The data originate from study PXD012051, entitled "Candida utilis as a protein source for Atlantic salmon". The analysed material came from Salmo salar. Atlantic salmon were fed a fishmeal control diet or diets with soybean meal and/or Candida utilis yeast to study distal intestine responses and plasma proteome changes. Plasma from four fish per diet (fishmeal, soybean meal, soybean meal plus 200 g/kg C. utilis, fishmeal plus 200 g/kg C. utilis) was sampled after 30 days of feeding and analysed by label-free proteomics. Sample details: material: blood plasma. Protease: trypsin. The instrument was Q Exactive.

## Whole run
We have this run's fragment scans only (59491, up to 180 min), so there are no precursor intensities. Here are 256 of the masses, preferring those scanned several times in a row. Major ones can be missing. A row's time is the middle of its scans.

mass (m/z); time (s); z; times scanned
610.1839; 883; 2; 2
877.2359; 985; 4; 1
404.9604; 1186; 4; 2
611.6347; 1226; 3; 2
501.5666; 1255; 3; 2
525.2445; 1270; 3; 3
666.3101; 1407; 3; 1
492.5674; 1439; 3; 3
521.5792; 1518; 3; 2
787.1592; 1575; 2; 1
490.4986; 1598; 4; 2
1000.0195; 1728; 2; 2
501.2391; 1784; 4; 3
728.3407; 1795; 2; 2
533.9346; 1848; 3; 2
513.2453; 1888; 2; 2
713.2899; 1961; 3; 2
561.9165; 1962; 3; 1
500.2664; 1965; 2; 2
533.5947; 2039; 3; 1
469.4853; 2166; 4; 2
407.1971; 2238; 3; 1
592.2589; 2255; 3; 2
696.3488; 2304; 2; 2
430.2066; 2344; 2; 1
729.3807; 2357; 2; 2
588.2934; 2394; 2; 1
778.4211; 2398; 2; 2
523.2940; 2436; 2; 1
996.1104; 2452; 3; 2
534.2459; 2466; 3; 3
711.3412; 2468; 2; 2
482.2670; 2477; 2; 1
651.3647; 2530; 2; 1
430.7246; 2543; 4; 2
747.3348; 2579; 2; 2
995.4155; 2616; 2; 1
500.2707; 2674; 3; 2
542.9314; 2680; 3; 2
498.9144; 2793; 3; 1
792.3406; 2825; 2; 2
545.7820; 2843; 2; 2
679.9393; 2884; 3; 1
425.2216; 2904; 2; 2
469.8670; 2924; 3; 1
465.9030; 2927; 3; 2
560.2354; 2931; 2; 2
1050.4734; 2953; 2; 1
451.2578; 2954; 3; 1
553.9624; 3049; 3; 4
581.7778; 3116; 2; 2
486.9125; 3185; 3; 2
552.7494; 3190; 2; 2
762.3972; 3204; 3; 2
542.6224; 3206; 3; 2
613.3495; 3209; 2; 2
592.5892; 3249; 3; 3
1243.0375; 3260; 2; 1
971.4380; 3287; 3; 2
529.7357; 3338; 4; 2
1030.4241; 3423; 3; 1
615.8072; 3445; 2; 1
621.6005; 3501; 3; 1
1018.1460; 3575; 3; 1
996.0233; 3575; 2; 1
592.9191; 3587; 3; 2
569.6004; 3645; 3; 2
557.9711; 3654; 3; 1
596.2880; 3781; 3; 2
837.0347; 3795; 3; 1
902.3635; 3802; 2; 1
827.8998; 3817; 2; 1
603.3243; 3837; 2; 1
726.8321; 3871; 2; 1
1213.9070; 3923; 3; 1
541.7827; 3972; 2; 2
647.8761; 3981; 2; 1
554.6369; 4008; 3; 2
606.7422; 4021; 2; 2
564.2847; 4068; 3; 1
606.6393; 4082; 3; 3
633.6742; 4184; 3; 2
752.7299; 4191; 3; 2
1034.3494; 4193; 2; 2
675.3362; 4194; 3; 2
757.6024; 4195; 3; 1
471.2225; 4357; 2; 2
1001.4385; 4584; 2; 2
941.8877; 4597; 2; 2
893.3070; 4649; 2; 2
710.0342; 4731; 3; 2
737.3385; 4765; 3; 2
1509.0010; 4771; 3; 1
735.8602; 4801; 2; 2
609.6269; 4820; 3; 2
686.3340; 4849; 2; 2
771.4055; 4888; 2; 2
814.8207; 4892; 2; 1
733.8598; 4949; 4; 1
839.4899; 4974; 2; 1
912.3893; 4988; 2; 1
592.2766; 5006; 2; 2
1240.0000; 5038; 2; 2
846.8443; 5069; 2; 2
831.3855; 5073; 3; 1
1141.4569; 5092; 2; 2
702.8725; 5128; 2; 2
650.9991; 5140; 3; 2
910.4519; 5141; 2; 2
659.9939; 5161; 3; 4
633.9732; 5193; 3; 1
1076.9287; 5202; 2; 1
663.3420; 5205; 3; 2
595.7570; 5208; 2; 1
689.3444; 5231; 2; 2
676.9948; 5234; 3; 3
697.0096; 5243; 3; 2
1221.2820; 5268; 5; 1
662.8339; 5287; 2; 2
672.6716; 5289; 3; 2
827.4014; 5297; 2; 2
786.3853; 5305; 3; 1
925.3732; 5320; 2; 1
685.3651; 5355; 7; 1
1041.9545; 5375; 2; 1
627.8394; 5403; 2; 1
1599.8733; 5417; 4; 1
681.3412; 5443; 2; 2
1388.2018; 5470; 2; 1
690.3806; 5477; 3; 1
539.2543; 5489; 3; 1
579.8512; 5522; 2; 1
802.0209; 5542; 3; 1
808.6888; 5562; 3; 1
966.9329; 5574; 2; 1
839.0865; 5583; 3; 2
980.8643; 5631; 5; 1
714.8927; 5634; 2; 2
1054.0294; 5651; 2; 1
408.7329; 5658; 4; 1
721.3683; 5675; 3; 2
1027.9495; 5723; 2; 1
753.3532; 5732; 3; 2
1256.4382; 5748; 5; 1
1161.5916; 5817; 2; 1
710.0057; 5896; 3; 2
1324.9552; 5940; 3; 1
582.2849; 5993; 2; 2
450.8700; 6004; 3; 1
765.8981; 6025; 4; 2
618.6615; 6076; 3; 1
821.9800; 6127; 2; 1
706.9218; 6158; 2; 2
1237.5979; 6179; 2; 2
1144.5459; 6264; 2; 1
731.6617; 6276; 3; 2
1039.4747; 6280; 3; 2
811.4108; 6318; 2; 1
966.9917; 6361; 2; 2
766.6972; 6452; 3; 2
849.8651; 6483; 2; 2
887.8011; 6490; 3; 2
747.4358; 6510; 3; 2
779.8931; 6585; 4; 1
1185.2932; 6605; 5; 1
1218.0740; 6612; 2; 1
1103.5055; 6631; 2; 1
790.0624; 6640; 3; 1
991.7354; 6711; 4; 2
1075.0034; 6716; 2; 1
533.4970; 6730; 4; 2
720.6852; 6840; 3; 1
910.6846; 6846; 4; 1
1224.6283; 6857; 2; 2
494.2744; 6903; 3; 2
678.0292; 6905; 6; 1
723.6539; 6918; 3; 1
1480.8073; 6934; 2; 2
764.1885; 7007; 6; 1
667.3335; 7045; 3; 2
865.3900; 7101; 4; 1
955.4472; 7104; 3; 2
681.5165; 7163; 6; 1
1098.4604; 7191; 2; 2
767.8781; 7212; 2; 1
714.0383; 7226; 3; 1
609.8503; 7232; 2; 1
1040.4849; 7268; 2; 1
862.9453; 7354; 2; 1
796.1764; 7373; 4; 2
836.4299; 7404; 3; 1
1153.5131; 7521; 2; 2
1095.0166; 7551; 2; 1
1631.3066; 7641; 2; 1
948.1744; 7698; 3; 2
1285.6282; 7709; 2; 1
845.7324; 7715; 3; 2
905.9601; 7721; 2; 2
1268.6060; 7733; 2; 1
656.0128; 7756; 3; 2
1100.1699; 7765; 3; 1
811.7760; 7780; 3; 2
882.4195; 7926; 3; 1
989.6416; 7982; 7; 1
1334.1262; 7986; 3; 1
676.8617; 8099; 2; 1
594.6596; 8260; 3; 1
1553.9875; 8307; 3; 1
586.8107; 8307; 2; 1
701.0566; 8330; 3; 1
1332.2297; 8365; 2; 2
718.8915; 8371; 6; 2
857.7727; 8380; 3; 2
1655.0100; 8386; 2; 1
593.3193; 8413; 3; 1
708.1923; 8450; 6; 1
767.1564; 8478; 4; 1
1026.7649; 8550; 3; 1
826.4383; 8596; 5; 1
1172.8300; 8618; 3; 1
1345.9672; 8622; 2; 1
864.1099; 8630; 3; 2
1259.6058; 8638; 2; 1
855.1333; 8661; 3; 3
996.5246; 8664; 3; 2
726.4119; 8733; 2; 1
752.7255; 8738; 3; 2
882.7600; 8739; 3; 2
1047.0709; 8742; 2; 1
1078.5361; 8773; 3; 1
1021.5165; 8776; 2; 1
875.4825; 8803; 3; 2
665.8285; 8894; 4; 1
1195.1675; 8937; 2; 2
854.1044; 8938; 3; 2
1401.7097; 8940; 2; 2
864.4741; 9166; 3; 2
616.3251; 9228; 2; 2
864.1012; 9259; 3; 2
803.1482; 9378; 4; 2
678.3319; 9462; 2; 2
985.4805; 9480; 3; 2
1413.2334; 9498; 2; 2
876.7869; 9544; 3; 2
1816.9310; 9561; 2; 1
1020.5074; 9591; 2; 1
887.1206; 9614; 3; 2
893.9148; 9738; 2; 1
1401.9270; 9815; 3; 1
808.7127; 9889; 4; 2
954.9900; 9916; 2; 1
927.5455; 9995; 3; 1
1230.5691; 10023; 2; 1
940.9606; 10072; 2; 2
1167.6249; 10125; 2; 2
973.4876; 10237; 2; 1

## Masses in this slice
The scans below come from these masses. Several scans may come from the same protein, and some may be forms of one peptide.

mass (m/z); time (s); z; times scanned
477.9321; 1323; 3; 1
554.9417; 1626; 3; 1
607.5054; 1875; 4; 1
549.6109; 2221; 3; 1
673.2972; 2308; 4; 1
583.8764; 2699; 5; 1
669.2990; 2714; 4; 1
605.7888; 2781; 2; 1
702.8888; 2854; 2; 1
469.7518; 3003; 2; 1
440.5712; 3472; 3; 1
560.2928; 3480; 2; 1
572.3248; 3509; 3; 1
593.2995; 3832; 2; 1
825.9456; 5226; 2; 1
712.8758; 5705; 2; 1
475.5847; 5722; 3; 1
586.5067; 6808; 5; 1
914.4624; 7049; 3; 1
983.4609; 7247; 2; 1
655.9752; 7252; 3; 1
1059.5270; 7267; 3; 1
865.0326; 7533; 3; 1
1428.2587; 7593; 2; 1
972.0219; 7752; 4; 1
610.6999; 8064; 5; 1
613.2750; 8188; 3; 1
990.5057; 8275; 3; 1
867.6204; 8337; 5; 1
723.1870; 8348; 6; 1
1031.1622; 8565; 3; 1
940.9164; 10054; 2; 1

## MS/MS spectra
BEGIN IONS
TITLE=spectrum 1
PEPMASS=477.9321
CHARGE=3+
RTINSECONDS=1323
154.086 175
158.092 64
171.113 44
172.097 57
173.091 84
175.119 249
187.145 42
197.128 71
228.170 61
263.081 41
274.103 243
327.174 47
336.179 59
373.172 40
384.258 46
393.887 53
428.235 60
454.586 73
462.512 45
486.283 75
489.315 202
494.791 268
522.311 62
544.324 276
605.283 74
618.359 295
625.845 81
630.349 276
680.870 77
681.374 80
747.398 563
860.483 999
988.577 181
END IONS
Assignment: ATGDVKLEESKVR
Estimated confidence: 99%
From: Complement C4 (LOC106573398, A0ABM3EVL7)
Annotation:
175.119  y1
489.315  y4
618.359  y5
747.398  y6
860.483  y7
988.577  y8
494.791  y8++
544.324  y9++
630.349  y11++
680.870  y12++
173.091  b2
158.092  y1-NH3
486.283  y8-NH3++
228.170  internal VK
274.103  internal TGD
373.172  internal TGDV
681.374  y12++ iso1

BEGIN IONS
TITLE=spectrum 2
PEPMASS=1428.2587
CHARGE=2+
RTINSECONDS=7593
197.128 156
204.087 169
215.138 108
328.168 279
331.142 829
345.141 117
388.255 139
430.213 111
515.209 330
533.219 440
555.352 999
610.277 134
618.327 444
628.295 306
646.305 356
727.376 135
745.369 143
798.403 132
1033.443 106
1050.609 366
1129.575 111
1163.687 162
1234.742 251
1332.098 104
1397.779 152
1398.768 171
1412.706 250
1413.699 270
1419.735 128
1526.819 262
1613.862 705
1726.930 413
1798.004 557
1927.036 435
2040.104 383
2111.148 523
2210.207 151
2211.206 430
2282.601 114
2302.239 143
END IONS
Assignment: STQDTIVALEALSEYALNRPQPPITK
Estimated confidence: 99%
From: Complement C4 (LOC106573398, A0ABM3EVL7)
Annotation:
555.352  y5
1050.609  y9
1163.687  y10
1234.742  y11
1397.779  y12
1526.819  y13
1613.862  y14
1726.930  y15
1798.004  y16
1927.036  y17
2040.104  y18
2111.148  y19
2210.207  y20
533.219  b5
646.305  b6
745.369  b7
1129.575  b11
515.209  b5-H2O
628.295  b6-H2O
727.376  b7-H2O
798.403  b8-H2O
1419.735  prec-NH3++
197.128  internal TI-H2O
215.138  internal TI
345.141  internal TQD

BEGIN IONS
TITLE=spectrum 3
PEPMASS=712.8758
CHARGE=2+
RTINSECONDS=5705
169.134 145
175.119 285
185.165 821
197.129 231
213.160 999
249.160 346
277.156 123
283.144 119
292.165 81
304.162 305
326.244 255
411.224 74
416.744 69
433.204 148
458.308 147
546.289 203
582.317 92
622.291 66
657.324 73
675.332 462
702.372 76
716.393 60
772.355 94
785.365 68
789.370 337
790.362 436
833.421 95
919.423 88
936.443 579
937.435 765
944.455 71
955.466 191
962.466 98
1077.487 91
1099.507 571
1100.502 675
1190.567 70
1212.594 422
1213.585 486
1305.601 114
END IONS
Assignment: VLLYFNEIEER
Estimated confidence: 99%
From: Complement C4 (LOC106573398, A0ABM3EVL7)
Annotation:
175.119  y1
304.162  y2
433.204  y3
546.289  y4
675.332  y5
789.370  y6
936.443  y7
1099.507  y8
1212.594  y9
213.160  b2
326.244  b3
657.324  y5-H2O
772.355  y6-NH3
919.423  y7-NH3
185.165  a2
249.160  internal LY-CO
277.156  internal LY
1100.502  y8 iso1

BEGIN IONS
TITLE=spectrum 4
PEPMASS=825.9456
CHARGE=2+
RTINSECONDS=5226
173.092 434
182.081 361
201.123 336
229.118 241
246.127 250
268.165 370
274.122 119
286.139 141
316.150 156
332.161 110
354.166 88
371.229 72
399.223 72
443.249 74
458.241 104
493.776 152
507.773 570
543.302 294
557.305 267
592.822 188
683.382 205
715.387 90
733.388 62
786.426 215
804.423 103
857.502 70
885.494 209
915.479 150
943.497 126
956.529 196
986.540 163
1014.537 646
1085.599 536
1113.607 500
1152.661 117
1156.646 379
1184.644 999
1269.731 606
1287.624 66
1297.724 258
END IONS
Assignment: VEGLQRPYAVAITAY
Estimated confidence: 99%
From: Complement C4 (LOC106573398, A0ABM3EVL7)
Annotation:
182.081  y1
354.166  y3
229.118  b2
286.139  b3
399.223  b4
683.382  b6
943.497  b8
1014.537  b9
507.773  b9++
1113.607  b10
557.305  b10++
1184.644  b11
592.822  b11++
1297.724  b12
201.123  a2
371.229  a4
986.540  a9
1156.646  a11
1269.731  a12
173.092  internal TA
332.161  internal PYA

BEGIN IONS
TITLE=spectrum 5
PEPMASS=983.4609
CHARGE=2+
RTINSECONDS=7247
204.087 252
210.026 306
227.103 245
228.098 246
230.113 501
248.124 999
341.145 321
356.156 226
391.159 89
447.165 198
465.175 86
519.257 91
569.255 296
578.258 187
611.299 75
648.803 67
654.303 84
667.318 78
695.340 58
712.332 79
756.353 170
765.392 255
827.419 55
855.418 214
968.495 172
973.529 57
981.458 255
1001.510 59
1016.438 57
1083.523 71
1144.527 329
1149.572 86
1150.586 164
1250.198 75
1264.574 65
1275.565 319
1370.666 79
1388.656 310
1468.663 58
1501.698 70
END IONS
Assignment: KFQDFVSEYMLIGC(+57.02)TQ
Estimated confidence: 99%
From: Complement C4 (LOC106573398, A0ABM3EVL7)
Annotation:
248.124  y2
465.175  y4
578.258  y5
519.257  b4
765.392  b6
981.458  b8
1144.527  b9
1275.565  b10
1388.656  b11
230.113  y2-H2O
447.165  y4-H2O
391.159  internal FQD

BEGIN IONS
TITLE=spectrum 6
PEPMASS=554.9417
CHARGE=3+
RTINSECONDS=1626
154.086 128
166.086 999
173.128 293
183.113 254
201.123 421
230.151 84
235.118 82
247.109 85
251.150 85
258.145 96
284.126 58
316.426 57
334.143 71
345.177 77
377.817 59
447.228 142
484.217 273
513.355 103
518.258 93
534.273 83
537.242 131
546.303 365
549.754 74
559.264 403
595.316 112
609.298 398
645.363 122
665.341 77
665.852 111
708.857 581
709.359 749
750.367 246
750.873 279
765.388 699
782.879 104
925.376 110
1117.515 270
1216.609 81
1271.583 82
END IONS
Assignment: VM(+15.99)SLVAERENAGGGEK
Estimated confidence: 90%
From: Complement C4 (LOC106573398, A0ABM3EVL7)
Annotation:
518.258  y6
1117.515  y11
559.264  y11++
665.341  y13++
708.857  y14++
247.109  b2
334.143  b3
447.228  b4
546.303  b5
1216.609  b11
258.145  y2-H2O
183.113  b2-CH4SO
709.359  y14++ iso1

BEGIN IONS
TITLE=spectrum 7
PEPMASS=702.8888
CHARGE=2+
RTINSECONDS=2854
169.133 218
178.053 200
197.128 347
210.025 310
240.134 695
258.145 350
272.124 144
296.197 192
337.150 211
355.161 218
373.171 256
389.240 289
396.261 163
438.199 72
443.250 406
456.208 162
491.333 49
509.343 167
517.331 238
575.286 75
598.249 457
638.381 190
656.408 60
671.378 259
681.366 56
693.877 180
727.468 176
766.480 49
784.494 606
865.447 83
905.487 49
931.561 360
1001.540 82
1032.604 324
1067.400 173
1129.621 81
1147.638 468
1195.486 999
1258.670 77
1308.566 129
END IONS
Assignment: EKDTFGPLKLEK
Estimated confidence: 99%
From: Complement C4 (LOC106573398, A0ABM3EVL7)
Annotation:
389.240  y3
517.331  y4
727.468  y6
784.494  y7
931.561  y8
1032.604  y9
1147.638  y10
258.145  b2
373.171  b3
1129.621  b10
1258.670  b11
766.480  y7-H2O
240.134  b2-H2O
355.161  b3-H2O
456.208  b4-H2O
693.877  prec-H2O++
396.261  internal GPLK

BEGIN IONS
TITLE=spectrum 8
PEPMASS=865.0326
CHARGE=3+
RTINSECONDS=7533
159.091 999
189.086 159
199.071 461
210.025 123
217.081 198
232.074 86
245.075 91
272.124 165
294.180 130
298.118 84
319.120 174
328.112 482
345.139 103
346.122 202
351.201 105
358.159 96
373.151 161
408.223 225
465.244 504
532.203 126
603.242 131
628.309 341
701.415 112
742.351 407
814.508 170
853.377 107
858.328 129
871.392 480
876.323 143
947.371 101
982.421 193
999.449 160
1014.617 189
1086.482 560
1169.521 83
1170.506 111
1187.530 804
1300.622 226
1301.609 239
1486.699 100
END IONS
Assignment: DTEWADSAAC(+57.02)WLTSQENYGGGFK
Estimated confidence: 99%
From: Complement C4 (LOC106573398, A0ABM3EVL7)
Annotation:
294.180  y2
351.201  y3
408.223  y4
465.244  y5
628.309  y6
742.351  y7
871.392  y8
999.449  y9
1086.482  y10
1187.530  y11
1300.622  y12
1486.699  y13
217.081  b2
346.122  b3
532.203  b4
603.242  b5
947.371  b9
853.377  y8-H2O
982.421  y9-NH3
1169.521  y11-H2O
1170.506  y11-NH3
199.071  b2-H2O
328.112  b3-H2O
858.328  b8-H2O
189.086  a2
232.074  internal AC(+57.02)
345.139  internal SQE
373.151  internal WAD
159.091  imm. W

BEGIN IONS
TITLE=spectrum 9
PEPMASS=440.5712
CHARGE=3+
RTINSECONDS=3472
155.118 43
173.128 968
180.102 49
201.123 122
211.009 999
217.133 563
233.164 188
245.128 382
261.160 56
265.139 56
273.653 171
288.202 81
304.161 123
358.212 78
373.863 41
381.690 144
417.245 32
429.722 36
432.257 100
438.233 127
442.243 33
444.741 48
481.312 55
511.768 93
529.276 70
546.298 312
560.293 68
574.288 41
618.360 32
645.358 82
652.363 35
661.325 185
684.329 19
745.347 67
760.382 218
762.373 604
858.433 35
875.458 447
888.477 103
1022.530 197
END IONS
Assignment: SLPFLTDNKER
Estimated confidence: 99%
From: Complement C4 (LOC106573398, A0ABM3EVL7)
Annotation:
304.161  y2
432.257  y3
546.298  y4
273.653  y4++
661.325  y5
762.373  y6
381.690  y6++
875.458  y7
438.233  y7++
1022.530  y8
511.768  y8++
560.293  y9++
373.863  y9+++
201.123  b2
529.276  y4-NH3
265.139  y4-NH3++
745.347  y6-NH3
858.433  y7-NH3
429.722  y7-NH3++
173.128  a2
217.133  internal PF-CO
233.164  internal FL-CO
245.128  internal PF
261.160  internal FL
358.212  internal LPF
574.288  internal PFLTD

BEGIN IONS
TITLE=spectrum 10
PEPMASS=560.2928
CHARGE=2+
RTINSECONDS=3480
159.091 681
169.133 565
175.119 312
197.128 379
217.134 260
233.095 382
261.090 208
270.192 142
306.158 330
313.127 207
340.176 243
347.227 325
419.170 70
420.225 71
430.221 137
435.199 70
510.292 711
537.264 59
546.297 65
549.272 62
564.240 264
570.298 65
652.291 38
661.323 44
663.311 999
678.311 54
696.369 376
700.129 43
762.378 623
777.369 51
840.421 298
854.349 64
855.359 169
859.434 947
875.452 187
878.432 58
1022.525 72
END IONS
Compared with scan 9, this peptide measures about 200.12 Da lighter. The peaks in common include that scan's y4, y5, y6, y7 and y8.
Assignment: PFLTDNKER
Estimated confidence: 99%
From: Complement C4 (LOC106573398, A0ABM3EVL7)
Annotation:
175.119  y1
546.297  y4
661.323  y5
762.378  y6
875.452  y7
1022.525  y8
217.134  a2

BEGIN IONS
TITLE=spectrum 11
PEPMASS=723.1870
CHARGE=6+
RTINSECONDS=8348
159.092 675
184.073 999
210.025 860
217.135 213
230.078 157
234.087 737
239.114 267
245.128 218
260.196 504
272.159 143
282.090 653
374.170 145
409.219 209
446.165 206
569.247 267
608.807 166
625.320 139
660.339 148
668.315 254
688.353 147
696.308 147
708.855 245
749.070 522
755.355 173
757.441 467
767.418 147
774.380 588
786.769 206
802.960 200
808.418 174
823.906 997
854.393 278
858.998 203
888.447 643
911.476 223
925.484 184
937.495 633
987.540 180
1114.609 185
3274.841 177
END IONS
Assignment: NDDGSYGAWTHHPTSYWLTGLVVKVMSLVAERENAGGGEK as its M+2 isotope
Estimated confidence: 60%
Next best: something unlisted, probability 40%
From: Complement C4 (LOC106573398, A0ABM3EVL7), if the peptide is right
Annotation:
608.807  y12++
708.855  y14++
774.380  y15++
823.906  y16++
937.495  y18++
625.320  y18+++
230.078  b2
272.159  internal LTG
159.092  imm. W

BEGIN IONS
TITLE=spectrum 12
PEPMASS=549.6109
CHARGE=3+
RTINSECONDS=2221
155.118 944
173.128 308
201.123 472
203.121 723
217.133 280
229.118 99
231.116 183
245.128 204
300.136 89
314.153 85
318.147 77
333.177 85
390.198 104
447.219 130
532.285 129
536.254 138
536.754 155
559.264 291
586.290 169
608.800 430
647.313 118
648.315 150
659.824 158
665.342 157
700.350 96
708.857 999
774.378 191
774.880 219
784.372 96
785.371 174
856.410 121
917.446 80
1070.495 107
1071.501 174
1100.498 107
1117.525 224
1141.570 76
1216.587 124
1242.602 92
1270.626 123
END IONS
Against scan 6, the neutral mass is about 15.99 Da lighter. Recurring here: scan 6's y11, y11++, y13++ and y14++. Shifted by that mass: scan 6's b2 to 231.116, b3 to 318.147.
Assignment: VMSLVAERENAGGGEK
Estimated confidence: 99%
From: Complement C4 (LOC106573398, A0ABM3EVL7)
Annotation:
333.177  y3
390.198  y4
447.219  y5
917.446  y9
1117.525  y11
559.264  y11++
1216.587  y12
608.800  y12++
665.342  y13++
708.857  y14++
774.378  y15++
231.116  b2
318.147  b3
1100.498  y11-NH3
700.350  y14-NH3++
300.136  b3-H2O
203.121  a2
173.128  internal SL-CO
201.123  internal SL
774.880  y15++ iso1

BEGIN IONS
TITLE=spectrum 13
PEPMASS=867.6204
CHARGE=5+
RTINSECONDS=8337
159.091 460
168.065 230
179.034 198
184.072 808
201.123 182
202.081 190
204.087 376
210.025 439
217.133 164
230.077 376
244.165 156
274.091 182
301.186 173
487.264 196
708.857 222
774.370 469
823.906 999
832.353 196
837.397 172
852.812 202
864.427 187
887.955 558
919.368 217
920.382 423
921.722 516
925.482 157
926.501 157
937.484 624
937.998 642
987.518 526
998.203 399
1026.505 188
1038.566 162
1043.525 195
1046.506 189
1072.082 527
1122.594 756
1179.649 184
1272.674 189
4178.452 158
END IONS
Assignment: NDDGSYGAWTHHPTSYWLTGLVVKVMSLVAERENAGGGEK as its M+2 isotope
Estimated confidence: 85%
Next best: something unlisted, probability 15%
From: Complement C4 (LOC106573398, A0ABM3EVL7)
Annotation:
1046.506  y10
708.857  y14++
774.370  y15++
823.906  y16++
887.955  y17++
937.484  y18++
1072.082  y21++
1122.594  y22++
1043.525  y29+++
230.077  b2
202.081  a2
201.123  internal SL
159.091  imm. W

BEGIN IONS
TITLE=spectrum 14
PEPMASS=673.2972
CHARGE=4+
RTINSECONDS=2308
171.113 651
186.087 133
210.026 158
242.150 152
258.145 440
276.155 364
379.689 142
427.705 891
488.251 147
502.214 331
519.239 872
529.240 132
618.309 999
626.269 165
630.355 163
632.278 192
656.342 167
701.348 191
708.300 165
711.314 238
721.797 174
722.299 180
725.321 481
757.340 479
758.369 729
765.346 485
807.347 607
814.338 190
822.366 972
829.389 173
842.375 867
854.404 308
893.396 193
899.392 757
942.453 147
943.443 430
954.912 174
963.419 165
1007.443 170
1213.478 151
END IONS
Assignment: GLATEGKDHC(+57.02)HGWYANAGM(+15.99)VNEEK
Estimated confidence: 90%
From: Complement C4 (LOC106573398, A0ABM3EVL7)
Annotation:
276.155  y2
519.239  y4
618.309  y5
765.346  y6
822.366  y7
893.396  y8
1007.443  y9
171.113  b2
242.150  b3
632.278  b12++
725.321  b13++
842.375  b15++
899.392  b16++
963.419  b18++
258.145  y2-H2O
502.214  y4-NH3
701.348  y6-CH4SO
758.369  y7-CH4SO
943.443  y9-CH4SO
954.912  b18-NH3++
186.087  internal AN

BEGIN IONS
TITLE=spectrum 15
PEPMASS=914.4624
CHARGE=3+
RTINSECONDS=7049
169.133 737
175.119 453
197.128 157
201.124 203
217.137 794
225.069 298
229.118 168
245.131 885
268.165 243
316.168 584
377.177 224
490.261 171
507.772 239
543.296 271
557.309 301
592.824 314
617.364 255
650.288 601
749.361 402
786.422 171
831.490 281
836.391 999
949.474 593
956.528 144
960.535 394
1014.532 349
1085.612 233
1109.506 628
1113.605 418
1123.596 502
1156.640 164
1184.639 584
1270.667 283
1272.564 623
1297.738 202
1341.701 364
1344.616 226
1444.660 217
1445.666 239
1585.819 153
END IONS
Relative to scan 4, this peptide measures about 1090.49 Da heavier. Shared peaks include that scan's b2, b9, b9++, b10, b10++, b11 and b11++. Shifted by that mass: scan 4's y1 to 1272.564 (y10 here), y3 to 1444.660 (y12 here).
Assignment: VEGLQRPYAVAITAYC(+57.02)LSVC(+57.02)LSDR
Estimated confidence: 99%
From: Complement C4 (LOC106573398, A0ABM3EVL7)
Annotation:
175.119  y1
377.177  y3
490.261  y4
650.288  y5
749.361  y6
836.391  y7
949.474  y8
1109.506  y9
1272.564  y10
1444.660  y12
229.118  b2
1014.532  b9
507.772  b9++
1113.605  b10
557.309  b10++
1184.639  b11
592.824  b11++
201.124  a2
1085.612  a10
1156.640  a11
1445.666  y12 iso1

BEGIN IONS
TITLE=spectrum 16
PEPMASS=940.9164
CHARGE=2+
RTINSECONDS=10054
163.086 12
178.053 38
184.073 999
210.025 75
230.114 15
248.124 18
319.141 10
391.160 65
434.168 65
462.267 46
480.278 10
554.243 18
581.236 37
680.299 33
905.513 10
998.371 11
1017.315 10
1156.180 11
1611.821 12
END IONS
Assignment: (+43.01)-FQDFVSEYMLIGC(+57.02)TQ
Estimated confidence: 40%
Next best: something unlisted, probability 60%
From: Complement C4 (LOC106573398, A0ABM3EVL7), if the peptide is right
Annotation:
248.124  y2
319.141  b2
434.168  b3
581.236  b4
680.299  b5
230.114  y2-H2O
163.086  a1

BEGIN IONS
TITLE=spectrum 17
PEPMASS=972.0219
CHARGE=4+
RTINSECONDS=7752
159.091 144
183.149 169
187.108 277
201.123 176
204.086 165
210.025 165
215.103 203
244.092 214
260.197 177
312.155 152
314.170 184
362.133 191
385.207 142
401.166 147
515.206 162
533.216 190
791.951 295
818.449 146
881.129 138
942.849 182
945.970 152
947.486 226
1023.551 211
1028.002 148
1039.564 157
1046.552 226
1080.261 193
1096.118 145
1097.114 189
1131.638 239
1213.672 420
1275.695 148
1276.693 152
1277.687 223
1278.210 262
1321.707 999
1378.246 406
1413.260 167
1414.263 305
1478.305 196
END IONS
Assignment: STQDTIVALEALSEYALNRPQPPITKVEVQFTAPR as its M+2 isotope
Estimated confidence: 90%
From: Complement C4 (LOC106573398, A0ABM3EVL7)
Annotation:
818.449  y7
947.486  y8
1046.552  y9
1275.695  y11
791.951  y14++
1039.564  y18++
1096.118  y19++
1131.638  y20++
1277.687  y22++
881.129  y23+++
1413.260  y25++
533.216  b5
515.206  b5-H2O
314.170  internal ALE
385.207  internal ALEA
1276.693  y11 iso1

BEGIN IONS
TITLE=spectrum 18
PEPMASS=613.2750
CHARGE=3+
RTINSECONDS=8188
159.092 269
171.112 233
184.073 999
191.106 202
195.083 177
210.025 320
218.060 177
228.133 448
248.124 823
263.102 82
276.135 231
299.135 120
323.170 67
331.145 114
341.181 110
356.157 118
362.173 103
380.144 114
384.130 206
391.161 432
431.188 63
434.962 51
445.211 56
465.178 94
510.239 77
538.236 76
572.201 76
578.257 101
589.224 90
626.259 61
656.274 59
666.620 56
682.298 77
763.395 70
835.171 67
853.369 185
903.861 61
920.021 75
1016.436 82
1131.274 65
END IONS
Against scan 5, the neutral mass is about 128.10 Da lighter. Shared peaks include scan 5's y2, y4 and y5. Moved by the same mass: scan 5's b4 to 391.161 (b3 here), b8 to 853.369 (b7 here), b9 to 1016.436 (b8 here).
Assignment: FQDFVSEYMLIGC(+57.02)TQ
Estimated confidence: 99%
From: Complement C4 (LOC106573398, A0ABM3EVL7)
Annotation:
248.124  y2
465.178  y4
578.257  y5
276.135  b2
391.161  b3
538.236  b4
853.369  b7
1016.436  b8
331.145  internal IGC(+57.02)
362.173  internal DFV
380.144  internal SEY

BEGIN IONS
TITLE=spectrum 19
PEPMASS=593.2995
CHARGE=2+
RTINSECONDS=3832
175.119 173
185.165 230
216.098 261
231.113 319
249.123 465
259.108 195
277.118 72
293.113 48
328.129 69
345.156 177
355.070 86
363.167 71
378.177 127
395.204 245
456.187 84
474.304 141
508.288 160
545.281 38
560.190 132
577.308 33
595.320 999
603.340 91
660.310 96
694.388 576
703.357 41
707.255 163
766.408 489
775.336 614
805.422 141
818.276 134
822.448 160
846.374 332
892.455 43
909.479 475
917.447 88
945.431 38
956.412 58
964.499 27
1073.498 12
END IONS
Assignment: EFSQVSLYGR
Estimated confidence: 99%
From: Lipocalin-15 (lcn15, A0A1S3PHD4)
Annotation:
175.119  y1
395.204  y3
508.288  y4
595.320  y5
694.388  y6
822.448  y7
909.479  y8
277.118  b2
378.177  y3-NH3
577.308  y5-H2O
805.422  y7-NH3
892.455  y8-NH3
259.108  b2-H2O
249.123  a2
216.098  internal SQ
345.156  internal FSQ-H2O
363.167  internal FSQ

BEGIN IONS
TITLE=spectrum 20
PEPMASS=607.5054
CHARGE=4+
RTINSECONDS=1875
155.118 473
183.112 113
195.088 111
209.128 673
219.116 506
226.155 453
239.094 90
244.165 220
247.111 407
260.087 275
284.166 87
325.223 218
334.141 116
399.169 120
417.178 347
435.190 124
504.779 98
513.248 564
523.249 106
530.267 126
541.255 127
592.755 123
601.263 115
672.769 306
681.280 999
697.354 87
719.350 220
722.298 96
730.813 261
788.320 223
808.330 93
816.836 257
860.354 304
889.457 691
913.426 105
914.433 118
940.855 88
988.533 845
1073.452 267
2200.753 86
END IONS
Assignment: M(+15.99)VSTLC(+57.02)SGDVC(+57.02)QC(+57.02)SERPC(+57.02)HK
Estimated confidence: 99%
From: Complement C4 (LOC106573398, A0ABM3EVL7)
Annotation:
541.255  y4
697.354  y5
913.426  y7
1073.452  y8
601.263  y9++
681.280  y10++
730.813  y11++
788.320  y12++
816.836  y13++
860.354  y14++
247.111  b2
334.141  b3
435.190  b4
592.755  y9-NH3++
672.769  y10-NH3++
722.298  y11-NH3++
808.330  y13-NH3++
183.112  b2-CH4SO
417.178  b4-H2O
530.267  b5-H2O
219.116  a2
260.087  internal SGD
914.433  y7 iso1

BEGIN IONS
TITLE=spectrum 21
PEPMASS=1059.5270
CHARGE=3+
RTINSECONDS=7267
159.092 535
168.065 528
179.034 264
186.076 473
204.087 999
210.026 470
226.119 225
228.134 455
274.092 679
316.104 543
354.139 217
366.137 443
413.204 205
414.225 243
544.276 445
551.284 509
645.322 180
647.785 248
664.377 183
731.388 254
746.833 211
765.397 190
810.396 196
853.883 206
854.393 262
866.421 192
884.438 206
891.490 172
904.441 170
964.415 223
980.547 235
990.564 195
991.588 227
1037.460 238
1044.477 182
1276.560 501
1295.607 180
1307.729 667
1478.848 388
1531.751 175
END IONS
Assignment: KDRFEHAC(+57.02)YSPTVDYGFIVQVISMSVK
Estimated confidence: 90%
From: Complement C4 (LOC106573398, A0ABM3EVL7)
Annotation:
551.284  y5
664.377  y6
891.490  y8
990.564  y9
1307.729  y12
884.438  b7
1044.477  b8
647.785  b10++
746.833  b12++
853.883  b14++
1037.460  b17++
226.119  b2-H2O
866.421  b7-H2O
1276.560  b10-H2O
413.204  internal PTVD
854.393  b14++ iso1

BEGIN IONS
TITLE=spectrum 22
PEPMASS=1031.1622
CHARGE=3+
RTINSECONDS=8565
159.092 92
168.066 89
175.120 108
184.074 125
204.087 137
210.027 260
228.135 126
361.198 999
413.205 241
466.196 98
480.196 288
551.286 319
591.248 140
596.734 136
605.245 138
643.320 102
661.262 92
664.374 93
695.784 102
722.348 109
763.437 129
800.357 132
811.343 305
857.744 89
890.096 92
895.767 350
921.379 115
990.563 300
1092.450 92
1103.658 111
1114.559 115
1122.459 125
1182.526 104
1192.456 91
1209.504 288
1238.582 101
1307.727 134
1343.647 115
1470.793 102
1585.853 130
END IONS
Against scan 21, the neutral mass is about 85.09 Da lighter. Shared peaks include that scan's y5, y6, y9 and y12. Moved by the same mass, divided by the ion's charge: scan 21's b10++ to 605.245 (b9++ here), b14++ to 811.343 (b13++ here).
Assignment: (+43.01)-DRFEHAC(+57.02)YSPTVDYGFIVQVISMSVK
Estimated confidence: 80%
Next best: something unlisted, probability 20%
From: Complement C4 (LOC106573398, A0ABM3EVL7), if the peptide is right
Annotation:
551.286  y5
664.374  y6
763.437  y7
990.563  y9
1103.658  y10
1307.727  y12
1470.793  y13
1585.853  y14
591.248  b4
480.196  b7++
1122.459  b8
605.245  b9++
811.343  b13++
921.379  b15++
1192.456  b9-NH3
596.734  b9-NH3++
695.784  b11-NH3++
228.135  internal VQ
413.205  internal PTVD

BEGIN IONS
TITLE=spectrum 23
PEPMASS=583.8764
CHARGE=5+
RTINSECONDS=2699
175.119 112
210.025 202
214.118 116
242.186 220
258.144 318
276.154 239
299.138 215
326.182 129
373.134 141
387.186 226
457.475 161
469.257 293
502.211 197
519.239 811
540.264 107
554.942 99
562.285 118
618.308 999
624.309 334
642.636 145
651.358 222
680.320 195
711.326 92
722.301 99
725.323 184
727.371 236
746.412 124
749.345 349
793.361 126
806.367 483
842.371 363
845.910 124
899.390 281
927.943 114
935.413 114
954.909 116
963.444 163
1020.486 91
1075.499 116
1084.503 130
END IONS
Relative to scan 14, this peptide measures about 225.19 Da heavier. Shared peaks include that scan's y2, y4 and y5.
Assignment: LKGLATEGKDHC(+57.02)HGWYANAGMVNEEK
Estimated confidence: 90%
From: Complement C4 (LOC106573398, A0ABM3EVL7)
Annotation:
276.154  y2
519.239  y4
618.308  y5
749.345  y6
806.367  y7
242.186  b2
845.910  b15++
680.320  b18+++
258.144  y2-H2O
387.186  y3-H2O
502.211  y4-NH3
1075.499  b20-NH3++
214.118  internal VN
373.134  internal NEE

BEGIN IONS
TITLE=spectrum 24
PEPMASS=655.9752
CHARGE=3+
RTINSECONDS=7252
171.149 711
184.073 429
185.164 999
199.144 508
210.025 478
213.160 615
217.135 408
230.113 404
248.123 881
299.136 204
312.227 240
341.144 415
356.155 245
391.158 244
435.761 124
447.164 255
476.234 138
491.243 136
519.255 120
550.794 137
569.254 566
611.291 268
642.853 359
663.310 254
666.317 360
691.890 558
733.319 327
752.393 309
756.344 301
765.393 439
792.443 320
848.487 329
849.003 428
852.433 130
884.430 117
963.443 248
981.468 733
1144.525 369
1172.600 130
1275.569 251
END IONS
Same neutral mass as scan 5, at another charge and at about the same time. The peaks in common include scan 5's b4, b6, b8, b9, b10 and y2.
Assignment: KFQDFVSEYMLIGC(+57.02)TQ
Estimated confidence: 99%
From: Complement C4 (LOC106573398, A0ABM3EVL7)
Annotation:
248.123  y2
519.255  b4
666.317  b5
765.393  b6
981.468  b8
1144.525  b9
1275.569  b10
230.113  y2-H2O
447.164  y4-H2O
391.158  internal FQD

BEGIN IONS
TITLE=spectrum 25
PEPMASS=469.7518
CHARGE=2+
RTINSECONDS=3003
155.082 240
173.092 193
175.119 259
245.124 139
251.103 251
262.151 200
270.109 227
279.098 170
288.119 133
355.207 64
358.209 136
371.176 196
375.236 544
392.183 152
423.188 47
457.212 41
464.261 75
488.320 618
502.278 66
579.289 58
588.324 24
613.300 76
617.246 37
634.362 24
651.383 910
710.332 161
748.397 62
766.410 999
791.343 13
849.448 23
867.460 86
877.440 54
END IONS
Assignment: ATDYLLSR
Estimated confidence: 99%
From: Complement C4 (LOC106573398, A0ABM3EVL7)
Annotation:
175.119  y1
262.151  y2
375.236  y3
488.320  y4
651.383  y5
766.410  y6
867.460  y7
173.092  b2
288.119  b3
245.124  y2-NH3
358.209  y3-NH3
634.362  y5-NH3
748.397  y6-H2O
849.448  y7-H2O
155.082  b2-H2O
270.109  b3-H2O
251.103  internal DY-CO
279.098  internal DY
392.183  internal DYL

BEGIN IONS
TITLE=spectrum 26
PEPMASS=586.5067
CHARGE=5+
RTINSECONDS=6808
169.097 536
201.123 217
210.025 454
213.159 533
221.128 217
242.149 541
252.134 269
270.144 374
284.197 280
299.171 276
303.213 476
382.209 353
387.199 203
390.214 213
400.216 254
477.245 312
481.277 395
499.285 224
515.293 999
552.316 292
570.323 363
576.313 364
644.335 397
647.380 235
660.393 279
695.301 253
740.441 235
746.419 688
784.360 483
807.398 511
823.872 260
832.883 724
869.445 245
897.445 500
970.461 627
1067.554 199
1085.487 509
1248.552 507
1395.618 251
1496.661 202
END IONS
Assignment: AVQTVAIGLLQPAPATFYDYYEPDRK as its M+2 isotope
Estimated confidence: 98%
From: Complement C4 (LOC106573398, A0ABM3EVL7)
Annotation:
303.213  y2
515.293  y4
644.335  y5
807.398  y6
970.461  y7
1085.487  y8
1248.552  y9
1395.618  y10
1496.661  y11
784.360  y12++
832.883  y13++
299.171  b3
400.216  b4
499.285  b5
570.323  b6
823.872  y13-H2O++
382.209  b4-H2O
481.277  b5-H2O
552.316  b6-H2O
169.097  internal PA
201.123  internal TV
242.149  internal LQ
252.134  internal PAT-H2O
270.144  internal PAT
284.197  internal VAI
695.301  internal PATFYD

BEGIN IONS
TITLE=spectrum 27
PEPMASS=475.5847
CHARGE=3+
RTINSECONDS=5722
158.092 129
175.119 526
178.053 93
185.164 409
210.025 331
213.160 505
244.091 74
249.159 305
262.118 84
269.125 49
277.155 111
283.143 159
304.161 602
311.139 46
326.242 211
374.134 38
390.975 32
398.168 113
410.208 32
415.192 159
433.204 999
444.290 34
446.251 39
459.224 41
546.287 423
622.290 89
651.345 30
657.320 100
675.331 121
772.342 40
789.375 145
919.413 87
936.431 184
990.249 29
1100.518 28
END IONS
The same neutral mass as scan 3, in a different charge state and at about the same time. Shared peaks include scan 3's b3, y1, y2, y3, y4, y5, y6 and y7.
Assignment: VLLYFNEIEER
Estimated confidence: 99%
From: Complement C4 (LOC106573398, A0ABM3EVL7)
Annotation:
175.119  y1
304.161  y2
433.204  y3
546.287  y4
675.331  y5
789.375  y6
936.431  y7
213.160  b2
326.242  b3
158.092  y1-NH3
415.192  y3-H2O
657.320  y5-H2O
772.342  y6-NH3
919.413  y7-NH3
185.164  a2
244.091  internal NE
249.159  internal LY-CO
262.118  internal FN
277.155  internal LY
283.143  internal YF-CO
311.139  internal YF

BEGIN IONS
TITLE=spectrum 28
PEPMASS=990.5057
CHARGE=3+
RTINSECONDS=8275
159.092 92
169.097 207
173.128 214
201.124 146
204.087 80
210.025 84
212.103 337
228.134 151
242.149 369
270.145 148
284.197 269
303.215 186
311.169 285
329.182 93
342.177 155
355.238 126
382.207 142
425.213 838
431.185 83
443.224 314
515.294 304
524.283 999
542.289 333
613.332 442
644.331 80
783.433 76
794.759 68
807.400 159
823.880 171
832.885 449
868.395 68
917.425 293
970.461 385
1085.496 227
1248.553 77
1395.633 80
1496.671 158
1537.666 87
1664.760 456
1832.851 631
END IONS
Assignment: (+43.01)-AVQTVAIGLLQPAPATFYDYYEPDRK
Estimated confidence: 90%
From: Complement C4 (LOC106573398, A0ABM3EVL7)
Annotation:
303.215  y2
515.294  y4
644.331  y5
807.400  y6
970.461  y7
1085.496  y8
1248.553  y9
1395.633  y10
1496.671  y11
1664.760  y13
832.885  y13++
868.395  y14++
1832.851  y15
342.177  b3
443.224  b4
542.289  b5
613.332  b6
783.433  b8
823.880  y13-H2O++
425.213  b4-H2O
524.283  b5-H2O
169.097  internal PA
173.128  internal TV-CO
201.124  internal TV
228.134  internal VQ
242.149  internal LQ
270.145  internal PAT
284.197  internal VAI
329.182  internal VQT

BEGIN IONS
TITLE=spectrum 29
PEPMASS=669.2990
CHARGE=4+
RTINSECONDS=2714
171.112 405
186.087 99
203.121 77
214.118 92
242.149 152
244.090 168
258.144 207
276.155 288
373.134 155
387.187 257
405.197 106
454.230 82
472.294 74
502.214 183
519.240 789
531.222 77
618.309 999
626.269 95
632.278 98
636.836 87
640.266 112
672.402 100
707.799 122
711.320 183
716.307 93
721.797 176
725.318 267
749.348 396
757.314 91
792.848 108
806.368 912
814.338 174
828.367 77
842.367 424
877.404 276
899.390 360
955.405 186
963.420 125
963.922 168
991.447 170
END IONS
Relative to scan 14, the neutral mass is about 15.99 Da lighter. The peaks in common include that scan's b12++, b13++, b15++, b16++, b18++, y2, y4 and y5. Moved by the same mass: that scan's y6 to 749.348, y7 to 806.368, y8 to 877.404, y9 to 991.447.
Assignment: GLATEGKDHC(+57.02)HGWYANAGMVNEEK
Estimated confidence: 99%
From: Complement C4 (LOC106573398, A0ABM3EVL7)
Annotation:
276.155  y2
405.197  y3
519.240  y4
618.309  y5
749.348  y6
806.368  y7
877.404  y8
991.447  y9
171.112  b2
242.149  b3
632.278  b12++
725.318  b13++
842.367  b15++
899.390  b16++
963.420  b18++
258.144  y2-H2O
387.187  y3-H2O
502.214  y4-NH3
454.230  b5-H2O
716.307  b13-H2O++
186.087  internal AN
214.118  internal VN
244.090  internal NE
373.134  internal NEE
963.922  b18++ iso1

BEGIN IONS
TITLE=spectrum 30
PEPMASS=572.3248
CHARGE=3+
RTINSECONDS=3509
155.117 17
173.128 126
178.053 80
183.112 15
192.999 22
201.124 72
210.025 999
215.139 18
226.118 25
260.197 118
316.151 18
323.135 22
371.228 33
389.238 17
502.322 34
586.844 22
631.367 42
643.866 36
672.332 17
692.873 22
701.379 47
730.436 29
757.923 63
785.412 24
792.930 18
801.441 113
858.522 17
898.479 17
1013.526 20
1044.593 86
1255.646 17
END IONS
Assignment: LSLDNKGEKVEIELK
Estimated confidence: 99%
From: Complement C4 (LOC106573398, A0ABM3EVL7)
Annotation:
260.197  y2
389.238  y3
502.322  y4
631.367  y5
730.436  y6
858.522  y7
1044.593  y9
586.844  y10++
643.866  y11++
701.379  y12++
757.923  y13++
801.441  y14++
201.124  b2
371.228  y3-H2O
692.873  y12-NH3++
792.930  y14-NH3++
183.112  b2-H2O
173.128  a2
316.151  internal SLD

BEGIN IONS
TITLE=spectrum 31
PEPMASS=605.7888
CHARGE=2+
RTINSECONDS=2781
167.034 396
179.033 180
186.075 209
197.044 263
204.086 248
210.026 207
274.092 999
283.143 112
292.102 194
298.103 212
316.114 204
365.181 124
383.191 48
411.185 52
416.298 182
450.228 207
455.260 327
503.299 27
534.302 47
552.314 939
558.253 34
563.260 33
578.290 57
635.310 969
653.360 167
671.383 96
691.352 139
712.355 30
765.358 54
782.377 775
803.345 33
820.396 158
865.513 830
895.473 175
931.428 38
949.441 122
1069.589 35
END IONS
Assignment: EGELFGQSTSR
Estimated confidence: 99%
From: Complement C4 (LOC106573398, A0ABM3EVL7)
Annotation:
450.228  y4
578.290  y5
635.310  y6
782.377  y7
895.473  y8
316.114  b3
949.441  b9
765.358  y7-NH3
298.103  b3-H2O
411.185  b4-H2O
558.253  b5-H2O
931.428  b9-H2O

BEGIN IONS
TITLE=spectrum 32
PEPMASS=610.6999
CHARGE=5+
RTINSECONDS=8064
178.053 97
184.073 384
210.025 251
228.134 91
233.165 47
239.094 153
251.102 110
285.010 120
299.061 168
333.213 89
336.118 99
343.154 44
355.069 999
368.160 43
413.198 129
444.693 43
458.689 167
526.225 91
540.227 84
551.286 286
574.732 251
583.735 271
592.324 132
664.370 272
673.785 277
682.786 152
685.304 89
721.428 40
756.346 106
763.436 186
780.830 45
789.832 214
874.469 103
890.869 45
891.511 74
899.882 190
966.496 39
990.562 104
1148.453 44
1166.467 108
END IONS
Assignment: DRFEHAC(+57.02)YSPTVDYGFIVQVISMSVK as its M+1 isotope
Estimated confidence: 99%
From: Complement C4 (LOC106573398, A0ABM3EVL7)
Annotation:
333.213  y3
551.286  y5
664.370  y6
763.436  y7
891.511  y8
990.562  y9
685.304  b5
343.154  b5++
756.346  b6
458.689  b7++
540.227  b8++
1166.467  b9
583.735  b9++
682.786  b11++
789.832  b13++
899.882  b15++
874.469  y8-NH3
1148.453  b9-H2O
574.732  b9-H2O++
673.785  b11-H2O++
780.830  b13-H2O++
890.869  b15-H2O++
228.134  internal VQ
251.102  internal YS
336.118  internal DYG
368.160  internal YGF

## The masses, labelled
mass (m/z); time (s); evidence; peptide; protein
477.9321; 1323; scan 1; ATGDVKLEESKVR; Complement C4 (A0ABM3EVL7)
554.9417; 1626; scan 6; VM(+15.99)SLVAERENAGGGEK; Complement C4 (A0ABM3EVL7)
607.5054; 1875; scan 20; M(+15.99)VSTLC(+57.02)SGDVC(+57.02)QC(+57.02)SERPC(+57.02)HK; Complement C4 (A0ABM3EVL7)
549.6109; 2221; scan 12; VMSLVAERENAGGGEK; Complement C4 (A0ABM3EVL7)
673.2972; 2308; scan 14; GLATEGKDHC(+57.02)HGWYANAGM(+15.99)VNEEK; Complement C4 (A0ABM3EVL7)
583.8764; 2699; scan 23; LKGLATEGKDHC(+57.02)HGWYANAGMVNEEK; Complement C4 (A0ABM3EVL7)
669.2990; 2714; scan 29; GLATEGKDHC(+57.02)HGWYANAGMVNEEK; Complement C4 (A0ABM3EVL7)
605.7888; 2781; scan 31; EGELFGQSTSR; Complement C4 (A0ABM3EVL7)
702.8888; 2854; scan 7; EKDTFGPLKLEK; Complement C4 (A0ABM3EVL7)
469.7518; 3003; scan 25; ATDYLLSR; Complement C4 (A0ABM3EVL7)
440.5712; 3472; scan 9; SLPFLTDNKER; Complement C4 (A0ABM3EVL7)
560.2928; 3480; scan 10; PFLTDNKER; Complement C4 (A0ABM3EVL7)
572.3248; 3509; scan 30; LSLDNKGEKVEIELK; Complement C4 (A0ABM3EVL7)
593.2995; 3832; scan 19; EFSQVSLYGR; lcn15
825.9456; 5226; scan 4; VEGLQRPYAVAITAY; Complement C4 (A0ABM3EVL7)
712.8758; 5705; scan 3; VLLYFNEIEER; Complement C4 (A0ABM3EVL7)
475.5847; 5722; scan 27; VLLYFNEIEER; Complement C4 (A0ABM3EVL7)
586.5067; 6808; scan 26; AVQTVAIGLLQPAPATFYDYYEPDRK as its M+2 isotope; Complement C4 (A0ABM3EVL7)
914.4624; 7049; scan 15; VEGLQRPYAVAITAYC(+57.02)LSVC(+57.02)LSDR; Complement C4 (A0ABM3EVL7)
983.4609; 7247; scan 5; KFQDFVSEYMLIGC(+57.02)TQ; Complement C4 (A0ABM3EVL7)
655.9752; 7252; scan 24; KFQDFVSEYMLIGC(+57.02)TQ; Complement C4 (A0ABM3EVL7)
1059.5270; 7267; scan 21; KDRFEHAC(+57.02)YSPTVDYGFIVQVISMSVK; Complement C4 (A0ABM3EVL7)
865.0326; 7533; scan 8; DTEWADSAAC(+57.02)WLTSQENYGGGFK; Complement C4 (A0ABM3EVL7)
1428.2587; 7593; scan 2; STQDTIVALEALSEYALNRPQPPITK; Complement C4 (A0ABM3EVL7)
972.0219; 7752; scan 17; STQDTIVALEALSEYALNRPQPPITKVEVQFTAPR as its M+2 isotope; Complement C4 (A0ABM3EVL7)
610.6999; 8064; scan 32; DRFEHAC(+57.02)YSPTVDYGFIVQVISMSVK as its M+1 isotope; Complement C4 (A0ABM3EVL7)
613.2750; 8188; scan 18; FQDFVSEYMLIGC(+57.02)TQ; Complement C4 (A0ABM3EVL7)
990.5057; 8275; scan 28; (+43.01)-AVQTVAIGLLQPAPATFYDYYEPDRK; Complement C4 (A0ABM3EVL7)
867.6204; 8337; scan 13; NDDGSYGAWTHHPTSYWLTGLVVKVMSLVAERENAGGGEK as its M+2 isotope; Complement C4 (A0ABM3EVL7)
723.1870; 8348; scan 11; NDDGSYGAWTHHPTSYWLTGLVVKVMSLVAERENAGGGEK as its M+2 isotope (uncertain); Complement C4 (A0ABM3EVL7), if the peptide is right
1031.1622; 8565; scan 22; (+43.01)-DRFEHAC(+57.02)YSPTVDYGFIVQVISMSVK (uncertain); Complement C4 (A0ABM3EVL7), if the peptide is right
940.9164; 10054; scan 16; (+43.01)-FQDFVSEYMLIGC(+57.02)TQ (only a guess); Complement C4 (A0ABM3EVL7), if the peptide is right

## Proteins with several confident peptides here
- Scans 1, 2, 3, 4, 5, 6, 7, 8, 9, 10, 12, 13, 14, 15, 17, 18, 20, 21, 23, 24, 25, 26, 27, 28, 29, 30, 31 and 32: 23 peptides of Complement C4 (LOC106573398, A0ABM3EVL7). These scans cover residues 971-981, 1050-1089, 1153-1163, 1173-1204, 1214-1239, 1266-1323, 1330-1344, 1504-1514, 1521-1546, 1559-1617, 1633-1645 and 1709-1724 of its 1724 residues. Scans 11, 16 and 22 may belong here too.